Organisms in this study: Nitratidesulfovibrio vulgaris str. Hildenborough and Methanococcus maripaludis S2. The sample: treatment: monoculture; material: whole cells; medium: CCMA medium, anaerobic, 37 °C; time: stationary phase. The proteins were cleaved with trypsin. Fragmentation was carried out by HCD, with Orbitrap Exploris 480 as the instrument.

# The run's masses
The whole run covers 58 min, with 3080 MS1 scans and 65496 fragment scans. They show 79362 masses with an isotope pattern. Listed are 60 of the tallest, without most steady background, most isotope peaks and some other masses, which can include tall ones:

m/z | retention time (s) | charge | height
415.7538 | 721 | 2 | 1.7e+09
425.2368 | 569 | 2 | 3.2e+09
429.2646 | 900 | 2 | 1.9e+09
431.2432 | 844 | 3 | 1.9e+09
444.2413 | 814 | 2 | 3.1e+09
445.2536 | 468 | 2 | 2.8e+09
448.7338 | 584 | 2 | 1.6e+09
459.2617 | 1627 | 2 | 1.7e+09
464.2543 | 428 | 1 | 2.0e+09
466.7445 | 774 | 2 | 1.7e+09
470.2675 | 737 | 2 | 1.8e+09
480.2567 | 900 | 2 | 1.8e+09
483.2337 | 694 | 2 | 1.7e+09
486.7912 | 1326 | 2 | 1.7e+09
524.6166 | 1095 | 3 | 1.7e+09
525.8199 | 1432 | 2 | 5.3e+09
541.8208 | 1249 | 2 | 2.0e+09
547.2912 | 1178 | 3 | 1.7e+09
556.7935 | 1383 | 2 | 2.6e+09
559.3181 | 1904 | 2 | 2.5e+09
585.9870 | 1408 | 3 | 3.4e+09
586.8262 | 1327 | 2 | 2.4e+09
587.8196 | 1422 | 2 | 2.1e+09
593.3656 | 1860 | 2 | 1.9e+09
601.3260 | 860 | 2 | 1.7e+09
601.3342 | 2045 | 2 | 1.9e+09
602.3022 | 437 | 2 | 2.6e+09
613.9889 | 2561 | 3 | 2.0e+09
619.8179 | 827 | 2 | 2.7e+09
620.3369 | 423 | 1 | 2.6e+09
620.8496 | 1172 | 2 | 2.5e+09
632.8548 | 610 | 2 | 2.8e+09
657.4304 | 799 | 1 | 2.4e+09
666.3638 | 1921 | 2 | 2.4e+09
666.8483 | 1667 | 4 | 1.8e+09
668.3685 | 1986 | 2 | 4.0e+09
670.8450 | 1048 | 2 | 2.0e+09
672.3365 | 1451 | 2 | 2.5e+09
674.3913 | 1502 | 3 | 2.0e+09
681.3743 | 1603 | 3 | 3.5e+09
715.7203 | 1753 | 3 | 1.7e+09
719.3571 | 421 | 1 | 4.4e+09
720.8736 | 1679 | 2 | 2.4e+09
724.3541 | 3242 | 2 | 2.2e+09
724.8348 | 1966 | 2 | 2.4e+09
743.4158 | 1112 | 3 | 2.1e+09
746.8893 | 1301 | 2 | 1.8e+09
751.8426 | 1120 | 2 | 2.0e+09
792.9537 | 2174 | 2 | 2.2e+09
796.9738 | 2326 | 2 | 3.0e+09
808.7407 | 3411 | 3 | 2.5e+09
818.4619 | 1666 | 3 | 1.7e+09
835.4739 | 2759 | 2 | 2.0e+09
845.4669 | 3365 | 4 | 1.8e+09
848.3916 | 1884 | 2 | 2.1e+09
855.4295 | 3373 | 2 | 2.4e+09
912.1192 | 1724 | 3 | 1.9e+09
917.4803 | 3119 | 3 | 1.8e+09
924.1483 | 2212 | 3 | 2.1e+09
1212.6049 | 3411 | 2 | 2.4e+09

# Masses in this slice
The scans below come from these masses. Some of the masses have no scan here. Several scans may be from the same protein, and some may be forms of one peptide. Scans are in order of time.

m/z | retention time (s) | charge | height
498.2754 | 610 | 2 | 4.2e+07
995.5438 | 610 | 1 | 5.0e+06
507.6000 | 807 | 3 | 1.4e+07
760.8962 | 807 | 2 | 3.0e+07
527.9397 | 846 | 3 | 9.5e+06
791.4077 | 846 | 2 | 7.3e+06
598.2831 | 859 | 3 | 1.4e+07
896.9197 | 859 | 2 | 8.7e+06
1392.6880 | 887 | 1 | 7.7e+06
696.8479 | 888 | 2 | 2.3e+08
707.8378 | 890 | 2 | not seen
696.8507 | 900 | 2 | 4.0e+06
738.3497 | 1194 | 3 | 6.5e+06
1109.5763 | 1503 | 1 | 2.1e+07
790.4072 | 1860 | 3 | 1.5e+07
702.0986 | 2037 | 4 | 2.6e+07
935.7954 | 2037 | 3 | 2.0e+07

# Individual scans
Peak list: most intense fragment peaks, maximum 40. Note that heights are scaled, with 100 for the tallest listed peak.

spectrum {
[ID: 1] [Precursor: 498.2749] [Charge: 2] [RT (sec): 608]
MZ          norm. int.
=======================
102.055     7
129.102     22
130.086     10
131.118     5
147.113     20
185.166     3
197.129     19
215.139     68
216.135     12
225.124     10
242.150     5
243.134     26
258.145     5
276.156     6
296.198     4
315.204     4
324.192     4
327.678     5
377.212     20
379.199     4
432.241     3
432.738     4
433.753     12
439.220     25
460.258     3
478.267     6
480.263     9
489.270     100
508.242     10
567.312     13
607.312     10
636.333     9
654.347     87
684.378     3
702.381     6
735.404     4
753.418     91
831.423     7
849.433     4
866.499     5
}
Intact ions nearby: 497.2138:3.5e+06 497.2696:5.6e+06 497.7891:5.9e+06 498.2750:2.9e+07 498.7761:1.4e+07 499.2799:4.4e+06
What each peak is: 147.113 -> y1+ +K | 276.156 -> y2+ +E | 439.220 -> y3+ +Y | 567.312 -> y4+ +K | 654.347 -> y5+ +S | 327.678 -> y5++ | 753.418 -> y6+ +V | 377.212 -> y6++ | 866.499 -> y7+ +L | 433.753 -> y7++ | 243.134 -> b2+ +EL | 849.433 -> b7+ | 129.102 -> y1-H2O+ | 130.086 -> y1-NH3+ | 258.145 -> y2-H2O+ | 636.333 -> y5-H2O+ | 735.404 -> y6-H2O+ | 225.124 -> b2-H2O+ | 324.192 -> b3-H2O+ | 702.381 -> b6-H2O+ | 831.423 -> b7-H2O+ | 102.055 -> a1+ | 215.139 -> a2+ | 489.270 -> prec-H2O++ | 216.135 -> int SK | 315.204 -> int VSK | 379.199 -> int SKY | 478.267 -> int VSKY | 508.242 -> int SKYE
Sequence: ELVSKYEK (99%)

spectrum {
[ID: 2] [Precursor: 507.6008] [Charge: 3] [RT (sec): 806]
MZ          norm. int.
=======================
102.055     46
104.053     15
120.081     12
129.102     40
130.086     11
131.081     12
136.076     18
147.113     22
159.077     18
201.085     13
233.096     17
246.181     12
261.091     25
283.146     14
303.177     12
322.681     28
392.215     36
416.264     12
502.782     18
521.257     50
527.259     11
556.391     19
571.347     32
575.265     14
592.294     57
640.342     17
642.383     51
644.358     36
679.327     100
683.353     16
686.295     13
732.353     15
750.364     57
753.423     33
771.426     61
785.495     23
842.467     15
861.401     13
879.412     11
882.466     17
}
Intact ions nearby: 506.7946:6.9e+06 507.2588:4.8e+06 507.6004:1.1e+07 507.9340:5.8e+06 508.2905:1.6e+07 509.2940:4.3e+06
What each peak is: 147.113 -> y1+ +K | 392.215 -> y4+ +SSA | 521.257 -> y5+ +E | 592.294 -> y6+ +A | 679.327 -> y7+ +S | 750.364 -> y8+ +A | 879.412 -> y9+ +E | 571.347 -> b5+ | 642.383 -> b6+ +A | 771.426 -> b7+ +E | 842.467 -> b8+ +A | 129.102 -> y1-H2O+ | 130.086 -> y1-NH3+ | 575.265 -> y6-NH3+ | 732.353 -> y8-H2O+ | 861.401 -> y9-H2O+ | 131.081 -> int AS-CO | 159.077 -> int AS | 201.085 -> int EA | 102.055 -> immonium E
Sequence: KIISEAEASAESSAK (99%)
Likely co-fragmented peptide: MELINEHK [z=2] - 261.091 -> b2+ | 527.259 -> y4+ | 640.342 -> y5+ | 753.423 -> y6+ | 882.466 -> y7+

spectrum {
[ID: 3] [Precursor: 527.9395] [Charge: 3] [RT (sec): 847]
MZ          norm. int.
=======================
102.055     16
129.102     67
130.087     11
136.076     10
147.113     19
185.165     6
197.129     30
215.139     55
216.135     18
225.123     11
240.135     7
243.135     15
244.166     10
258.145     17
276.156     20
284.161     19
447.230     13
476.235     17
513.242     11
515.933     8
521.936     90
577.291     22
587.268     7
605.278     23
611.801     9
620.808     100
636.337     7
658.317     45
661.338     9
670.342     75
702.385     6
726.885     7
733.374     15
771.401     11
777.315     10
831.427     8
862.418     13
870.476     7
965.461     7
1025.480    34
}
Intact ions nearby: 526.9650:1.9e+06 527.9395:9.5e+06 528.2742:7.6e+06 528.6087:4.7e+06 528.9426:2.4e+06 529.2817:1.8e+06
Relative to scan 1, this peptide measures about 586.26 Da heavier. The peaks in common include that scan's b2+, y1+ and y2+. Shifted by that mass, divided by the ion's charge: that scan's y3+ to 1025.480 (y8+ here), y5++ to 620.808 (y10++ here), y6++ to 670.342 (y11++ here), y7++ to 726.885 (y12++ here).
What each peak is: 147.113 -> y1+ +K | 276.156 -> y2+ +E | 476.235 -> y4+ +AE | 605.278 -> y5+ +E | 733.374 -> y6+ +K | 862.418 -> y7+ +E | 1025.480 -> y8+ +Y | 513.242 -> y8++ | 577.291 -> y9++ +K | 620.808 -> y10++ +S | 670.342 -> y11++ +V | 447.230 -> y11+++ | 726.885 -> y12++ +L | 243.135 -> b2+ +EL | 129.102 -> y1-H2O+ | 130.087 -> y1-NH3+ | 258.145 -> y2-H2O+ | 587.268 -> y5-H2O+ | 611.801 -> y10-H2O++ | 661.338 -> y11-H2O++ | 225.123 -> b2-H2O+ | 702.385 -> b6-H2O+ | 831.427 -> b7-H2O+ | 102.055 -> a1+ | 215.139 -> a2+ | 521.936 -> prec-H2O+++ | 216.135 -> int SK | 136.076 -> immonium Y
Sequence: ELVSKYEKEAEEK (99%)

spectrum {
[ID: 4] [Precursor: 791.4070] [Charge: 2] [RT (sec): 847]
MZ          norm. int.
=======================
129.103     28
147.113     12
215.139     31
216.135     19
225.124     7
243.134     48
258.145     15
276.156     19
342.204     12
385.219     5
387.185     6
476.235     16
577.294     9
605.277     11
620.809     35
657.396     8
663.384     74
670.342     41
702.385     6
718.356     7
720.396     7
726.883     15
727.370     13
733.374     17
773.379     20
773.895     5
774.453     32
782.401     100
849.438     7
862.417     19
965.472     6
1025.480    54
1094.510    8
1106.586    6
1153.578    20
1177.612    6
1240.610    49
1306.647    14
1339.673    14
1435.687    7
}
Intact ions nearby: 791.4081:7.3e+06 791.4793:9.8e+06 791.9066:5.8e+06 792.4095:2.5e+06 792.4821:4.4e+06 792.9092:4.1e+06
The same neutral mass as scan 3, in a different charge state and at about the same time. The peaks in common include scan 3's y5+, y6+, y7+, y8+, y9++, y10++, y11++ and y12++.
What each peak is: 147.113 -> y1+ +K | 276.156 -> y2+ +E | 476.235 -> y4+ +AE | 605.277 -> y5+ +E | 733.374 -> y6+ +K | 862.417 -> y7+ +E | 1025.480 -> y8+ +Y | 1153.578 -> y9+ +K | 577.294 -> y9++ | 1240.610 -> y10+ +S | 620.809 -> y10++ | 1339.673 -> y11+ +V | 670.342 -> y11++ | 726.883 -> y12++ +L | 243.134 -> b2+ +EL | 342.204 -> b3+ +V | 720.396 -> b6+ +SKY | 849.438 -> b7+ +E | 1177.612 -> b10+ +KEA | 1306.647 -> b11+ +E | 1435.687 -> b12+ +E | 718.356 -> b12++ | 129.103 -> y1-H2O+ | 258.145 -> y2-H2O+ | 387.185 -> y3-H2O+ | 225.124 -> b2-H2O+ | 702.385 -> b6-H2O+ | 215.139 -> a2+ | 782.401 -> prec-H2O++ | 216.135 -> int SK
Sequence: ELVSKYEKEAEEK (99%)

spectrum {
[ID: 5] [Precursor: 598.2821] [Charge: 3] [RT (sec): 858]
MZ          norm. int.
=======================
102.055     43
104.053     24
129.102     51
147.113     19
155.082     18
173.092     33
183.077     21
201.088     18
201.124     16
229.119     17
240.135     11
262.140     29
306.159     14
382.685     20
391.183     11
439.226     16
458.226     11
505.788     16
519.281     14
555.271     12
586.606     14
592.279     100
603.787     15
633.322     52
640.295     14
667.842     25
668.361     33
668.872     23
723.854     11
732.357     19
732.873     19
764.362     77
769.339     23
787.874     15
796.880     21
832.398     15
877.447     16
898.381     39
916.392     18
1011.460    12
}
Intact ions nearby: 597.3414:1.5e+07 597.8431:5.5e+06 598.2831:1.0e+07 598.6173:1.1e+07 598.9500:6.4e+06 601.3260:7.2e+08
What each peak is: 147.113 -> y1+ +K | 262.140 -> y2+ +D | 391.183 -> y3+ +E | 519.281 -> y4+ +K | 633.322 -> y5+ +N | 764.362 -> y6+ +M | 382.685 -> y6++ | 877.447 -> y7+ +I | 439.226 -> y7++ | 603.787 -> y10++ +AEE | 667.842 -> y11++ +K | 732.357 -> y12++ +E | 796.880 -> y13++ +E | 832.398 -> y14++ +A | 555.271 -> y14+++ | 201.088 -> b2+ +EA | 916.392 -> b8+ | 129.102 -> y1-H2O+ | 787.874 -> y13-H2O++ | 183.077 -> b2-H2O+ | 640.295 -> b6-H2O+ | 769.339 -> b7-H2O+ | 898.381 -> b8-H2O+ | 1011.460 -> b9-H2O+ | 102.055 -> a1+ | 173.092 -> a2+ | 592.279 -> prec-H2O+++ | 458.226 -> int AEEK | 104.053 -> immonium M
Sequence: EAEEKAEEIMNKEDK (99%)

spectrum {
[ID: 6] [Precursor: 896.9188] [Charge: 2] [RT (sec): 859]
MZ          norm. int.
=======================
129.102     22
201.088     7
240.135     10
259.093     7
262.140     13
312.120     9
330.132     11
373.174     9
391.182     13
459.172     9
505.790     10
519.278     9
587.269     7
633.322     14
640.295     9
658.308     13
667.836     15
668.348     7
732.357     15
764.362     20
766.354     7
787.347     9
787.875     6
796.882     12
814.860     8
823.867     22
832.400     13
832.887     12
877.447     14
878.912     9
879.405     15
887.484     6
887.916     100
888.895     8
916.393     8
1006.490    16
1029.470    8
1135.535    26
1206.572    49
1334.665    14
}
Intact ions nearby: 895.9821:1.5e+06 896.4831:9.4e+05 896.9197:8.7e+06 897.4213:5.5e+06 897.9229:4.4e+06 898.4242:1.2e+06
The same neutral mass as scan 5, in a different charge state and at about the same time. Recurring here: that scan's y4+, y5+, y6+, y7+, y11++, y12++, y13++ and y14++.
What each peak is: 262.140 -> y2+ +DK | 391.182 -> y3+ +E | 519.278 -> y4+ +K | 633.322 -> y5+ +N | 764.362 -> y6+ +M | 877.447 -> y7+ +I | 1006.490 -> y8+ +E | 1135.535 -> y9+ +E | 1206.572 -> y10+ +A | 1334.665 -> y11+ +K | 667.836 -> y11++ | 732.357 -> y12++ +E | 796.882 -> y13++ +E | 832.400 -> y14++ +A | 201.088 -> b2+ +EA | 330.132 -> b3+ +E | 459.172 -> b4+ +E | 587.269 -> b5+ +K | 658.308 -> b6+ +A | 787.347 -> b7+ +E | 916.393 -> b8+ +E | 1029.470 -> b9+ +I | 766.354 -> b13++ | 823.867 -> b14++ +D | 129.102 -> y1-H2O+ | 373.174 -> y3-H2O+ | 787.875 -> y13-H2O++ | 312.120 -> b3-H2O+ | 640.295 -> b6-H2O+ | 814.860 -> b14-H2O++ | 887.916 -> prec-H2O++ | 259.093 -> int EE
Sequence: EAEEKAEEIMNKEDK (99%)

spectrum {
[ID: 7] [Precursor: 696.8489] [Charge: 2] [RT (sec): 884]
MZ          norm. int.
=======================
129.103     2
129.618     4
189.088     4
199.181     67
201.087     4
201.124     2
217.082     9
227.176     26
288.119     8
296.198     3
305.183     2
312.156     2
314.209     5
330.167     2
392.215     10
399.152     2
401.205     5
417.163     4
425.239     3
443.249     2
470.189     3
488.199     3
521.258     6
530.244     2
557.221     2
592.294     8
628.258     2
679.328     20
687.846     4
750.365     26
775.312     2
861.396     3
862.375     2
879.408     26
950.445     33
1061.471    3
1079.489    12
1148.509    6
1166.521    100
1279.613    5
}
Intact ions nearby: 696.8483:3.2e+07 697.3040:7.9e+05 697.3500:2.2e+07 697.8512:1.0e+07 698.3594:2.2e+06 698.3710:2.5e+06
Relative to scan 2, this peptide measures about 128.10 Da lighter. Recurring here: scan 2's y4+, y5+, y6+, y7+, y8+ and y9+. Shifted by that mass: scan 2's b5+ to 443.249 (b4+ here).
What each peak is: 305.183 -> y3+ +SAK | 392.215 -> y4+ +S | 521.258 -> y5+ +E | 592.294 -> y6+ +A | 679.328 -> y7+ +S | 750.365 -> y8+ +A | 879.408 -> y9+ +E | 950.445 -> y10+ +A | 1079.489 -> y11+ +E | 1166.521 -> y12+ +S | 1279.613 -> y13+ +I | 227.176 -> b2+ +II | 314.209 -> b3+ +S | 443.249 -> b4+ +E | 129.103 -> y1-H2O+ | 201.124 -> y2-NH3+ | 861.396 -> y9-H2O+ | 862.375 -> y9-NH3+ | 1061.471 -> y11-H2O+ | 1148.509 -> y12-H2O+ | 296.198 -> b3-H2O+ | 425.239 -> b4-H2O+ | 199.181 -> a2+ | 687.846 -> prec-H2O++ | 189.088 -> int SE-CO | 201.087 -> int EA | 217.082 -> int SE | 288.119 -> int SEA | 312.156 -> int ISE-H2O | 330.167 -> int ISE | 401.205 -> int ISEA | 417.163 -> int SEAE
Sequence: IISEAEASAESSAK (99%)

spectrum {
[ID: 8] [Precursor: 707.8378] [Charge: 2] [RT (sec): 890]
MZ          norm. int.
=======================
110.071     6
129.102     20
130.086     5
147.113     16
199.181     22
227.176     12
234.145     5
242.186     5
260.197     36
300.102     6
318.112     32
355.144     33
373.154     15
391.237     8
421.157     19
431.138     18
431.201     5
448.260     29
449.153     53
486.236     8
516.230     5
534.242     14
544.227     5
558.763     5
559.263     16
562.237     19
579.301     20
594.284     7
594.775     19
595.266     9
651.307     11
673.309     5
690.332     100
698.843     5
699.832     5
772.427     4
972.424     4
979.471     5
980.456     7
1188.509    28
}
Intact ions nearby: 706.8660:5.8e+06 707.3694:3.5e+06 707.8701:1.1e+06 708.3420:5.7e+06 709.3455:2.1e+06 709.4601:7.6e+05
What each peak is: 147.113 -> y1+ +K | 972.424 -> y10+ | 1188.509 -> y12+ +SE | 651.307 -> y13++ +I | 227.176 -> b2+ +II | 129.102 -> y1-H2O+ | 130.086 -> y1-NH3+ | 199.181 -> a2+ | 698.843 -> prec-H2O++
Sequence: IISEAEASAESSAK and a sodium ion in place of a proton (+21.982 Da), position not fixed by the fragments (40%)

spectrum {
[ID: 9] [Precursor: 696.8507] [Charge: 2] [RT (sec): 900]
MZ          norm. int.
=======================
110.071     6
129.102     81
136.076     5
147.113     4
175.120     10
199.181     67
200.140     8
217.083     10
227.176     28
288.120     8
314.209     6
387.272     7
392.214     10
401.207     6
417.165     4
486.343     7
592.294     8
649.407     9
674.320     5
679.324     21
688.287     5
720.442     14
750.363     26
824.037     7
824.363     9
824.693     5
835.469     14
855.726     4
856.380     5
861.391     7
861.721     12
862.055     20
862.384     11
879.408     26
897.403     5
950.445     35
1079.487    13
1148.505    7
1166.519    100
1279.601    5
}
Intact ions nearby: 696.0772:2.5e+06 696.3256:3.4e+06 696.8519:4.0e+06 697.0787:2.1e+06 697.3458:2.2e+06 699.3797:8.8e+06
The same precursor as scan 7 and at about the same time. The peaks in common include that scan's y6+, y7+, y8+, y9+, y10+, y11+, y12+ and y13+.
What each peak is: 147.113 -> y1+ +K | 392.214 -> y4+ +SSA | 592.294 -> y6+ +AE | 679.324 -> y7+ +S | 750.363 -> y8+ +A | 879.408 -> y9+ +E | 950.445 -> y10+ +A | 1079.487 -> y11+ +E | 1166.519 -> y12+ +S | 1279.601 -> y13+ +I | 227.176 -> b2+ +II | 314.209 -> b3+ +S | 129.102 -> y1-H2O+ | 200.140 -> y2-H2O+ | 861.391 -> y9-H2O+ | 862.384 -> y9-NH3+ | 1148.505 -> y12-H2O+ | 199.181 -> a2+ | 217.083 -> int SE | 288.120 -> int SEA | 417.165 -> int SEAE
Sequence: IISEAEASAESSAK (99%)

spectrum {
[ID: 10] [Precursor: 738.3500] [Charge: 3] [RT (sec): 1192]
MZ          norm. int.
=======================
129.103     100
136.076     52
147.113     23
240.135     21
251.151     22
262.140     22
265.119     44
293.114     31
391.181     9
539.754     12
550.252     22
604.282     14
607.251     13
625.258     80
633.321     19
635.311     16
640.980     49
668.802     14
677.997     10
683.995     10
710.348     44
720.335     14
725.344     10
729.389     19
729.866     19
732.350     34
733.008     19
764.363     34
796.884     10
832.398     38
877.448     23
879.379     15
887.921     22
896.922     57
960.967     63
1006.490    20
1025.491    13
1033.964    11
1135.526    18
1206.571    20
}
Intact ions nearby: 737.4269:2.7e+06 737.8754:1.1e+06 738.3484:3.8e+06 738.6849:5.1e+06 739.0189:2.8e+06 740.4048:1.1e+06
Compared with scan 5, this peptide measures about 420.20 Da heavier. The peaks in common include scan 5's y2+, y3+, y5+, y6+, y7+, y12++, y13++ and y14++.
What each peak is: 147.113 -> y1+ +K | 262.140 -> y2+ +D | 391.181 -> y3+ +E | 633.321 -> y5+ +NK | 764.363 -> y6+ +M | 877.448 -> y7+ +I | 1006.490 -> y8+ +E | 1135.526 -> y9+ +E | 1206.571 -> y10+ +A | 732.350 -> y12++ +EK | 796.884 -> y13++ +E | 832.398 -> y14++ +A | 896.922 -> y15++ +E | 960.967 -> y16++ +K | 640.980 -> y16+++ | 1025.491 -> y17++ +E | 683.995 -> y17+++ | 293.114 -> b2+ +YE | 550.252 -> b4+ +KE | 879.379 -> b7+ +AEE | 539.754 -> b9++ +KA | 604.282 -> b10++ +E | 668.802 -> b11++ +E | 725.344 -> b12++ +I | 1033.964 -> b17++ | 129.103 -> y1-H2O+ | 887.921 -> y15-H2O++ | 265.119 -> a2+ | 136.076 -> immonium Y
Sequence: YEKEAEEKAEEIMNKEDK (99%)

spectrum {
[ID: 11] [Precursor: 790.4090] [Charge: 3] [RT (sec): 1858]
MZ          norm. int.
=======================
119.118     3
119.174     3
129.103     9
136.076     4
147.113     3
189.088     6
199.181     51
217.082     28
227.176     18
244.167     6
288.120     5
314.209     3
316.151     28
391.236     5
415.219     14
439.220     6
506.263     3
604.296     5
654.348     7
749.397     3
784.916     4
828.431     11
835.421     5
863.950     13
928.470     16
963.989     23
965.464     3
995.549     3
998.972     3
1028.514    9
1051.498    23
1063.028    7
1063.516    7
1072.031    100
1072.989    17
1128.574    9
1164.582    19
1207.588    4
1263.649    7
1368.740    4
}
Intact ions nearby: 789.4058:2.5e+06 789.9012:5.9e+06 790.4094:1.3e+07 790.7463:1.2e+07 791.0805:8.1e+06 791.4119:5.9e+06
Relative to scan 9, this peptide measures about 976.52 Da heavier. The peaks in common include scan 9's b2+, b3+ and y1+. Moved by the same mass: scan 9's y4+ to 1368.740 (y12+ here).
What each peak is: 147.113 -> y1+ +K | 439.220 -> y3+ +YE | 654.348 -> y5+ +SK | 995.549 -> y8+ +ELV | 1368.740 -> y12+ | 749.397 -> y13++ +E | 784.916 -> y14++ +A | 828.431 -> y15++ +S | 863.950 -> y16++ +A | 928.470 -> y17++ +E | 963.989 -> y18++ +A | 1028.514 -> y19++ +E | 1072.031 -> y20++ +S | 1128.574 -> y21++ +I | 227.176 -> b2+ +II | 314.209 -> b3+ +S | 129.103 -> y1-H2O+ | 1063.028 -> y20-H2O++ | 1063.516 -> y20-NH3++ | 199.181 -> a2+ | 189.088 -> int SE-CO | 217.082 -> int SE | 288.120 -> int SEA | 136.076 -> immonium Y
Sequence: IISEAEASAESSAKELVSKYEK (99%)

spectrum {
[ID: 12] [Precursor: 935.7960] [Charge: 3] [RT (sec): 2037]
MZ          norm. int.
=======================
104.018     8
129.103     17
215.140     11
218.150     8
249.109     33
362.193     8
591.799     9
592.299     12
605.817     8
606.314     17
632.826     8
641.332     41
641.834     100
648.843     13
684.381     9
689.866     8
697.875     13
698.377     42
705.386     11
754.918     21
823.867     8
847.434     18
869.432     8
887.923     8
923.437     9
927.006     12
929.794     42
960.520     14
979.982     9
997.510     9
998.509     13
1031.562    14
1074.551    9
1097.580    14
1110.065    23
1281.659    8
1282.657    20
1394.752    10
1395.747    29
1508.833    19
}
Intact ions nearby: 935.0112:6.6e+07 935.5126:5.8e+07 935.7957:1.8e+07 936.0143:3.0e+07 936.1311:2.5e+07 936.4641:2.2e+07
What each peak is: 218.150 -> y2+ +AK | 847.434 -> y8+ | 960.520 -> y9+ +I | 1031.562 -> y10+ +A | 1074.551 -> y19++ | 1110.065 -> y20++ +A | 823.867 -> b14++ | 887.923 -> b15++ +K | 923.437 -> b16++ +A | 979.982 -> b17++ +I | 129.103 -> y1-H2O+ | 929.794 -> prec-H2O+++
Sequence: EAEEKAEEIMNKEDKAIAEMANLAK (90%)
Likely co-fragmented peptide: VTSRPGQDGVVNAILLTE [z=2] - 249.109 -> y2+ | 362.193 -> y3+ | 997.510 -> b10+ | 1281.659 -> b13+ | 1394.752 -> b14+

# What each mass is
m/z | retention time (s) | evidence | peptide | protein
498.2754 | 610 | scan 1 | ELVSKYEK | atpH
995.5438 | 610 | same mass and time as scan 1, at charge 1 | ELVSKYEK | atpH
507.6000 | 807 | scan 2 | KIISEAEASAESSAK | atpH
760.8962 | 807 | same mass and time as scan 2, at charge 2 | KIISEAEASAESSAK | atpH
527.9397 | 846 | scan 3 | ELVSKYEKEAEEK | atpH
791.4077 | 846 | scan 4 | ELVSKYEKEAEEK | atpH
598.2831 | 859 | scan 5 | EAEEKAEEIMNKEDK | atpH
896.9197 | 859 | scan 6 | EAEEKAEEIMNKEDK | atpH
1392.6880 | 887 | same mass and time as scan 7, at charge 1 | IISEAEASAESSAK | atpH
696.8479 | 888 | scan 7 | IISEAEASAESSAK | atpH
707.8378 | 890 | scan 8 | IISEAEASAESSAK, carrying a sodium ion in place of a proton (+21.982 Da) at an undetermined site (only a guess) | atpH, if the peptide is right
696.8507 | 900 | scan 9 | IISEAEASAESSAK | atpH
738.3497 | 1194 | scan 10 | YEKEAEEKAEEIMNKEDK | atpH
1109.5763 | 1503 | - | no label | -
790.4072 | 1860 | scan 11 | IISEAEASAESSAKELVSKYEK | atpH
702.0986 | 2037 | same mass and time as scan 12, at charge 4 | EAEEKAEEIMNKEDKAIAEMANLAK | atpH
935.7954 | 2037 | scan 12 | EAEEKAEEIMNKEDKAIAEMANLAK | atpH

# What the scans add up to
- Scans 1, 2, 3, 4, 5, 6, 7, 9, 10, 11 and 12: 8 peptides of A1A0 ATPase, subunit H (atpH, Q6LYF3). These scans cover residues 41-88 of its 102 residues. Scan 8 may belong here too.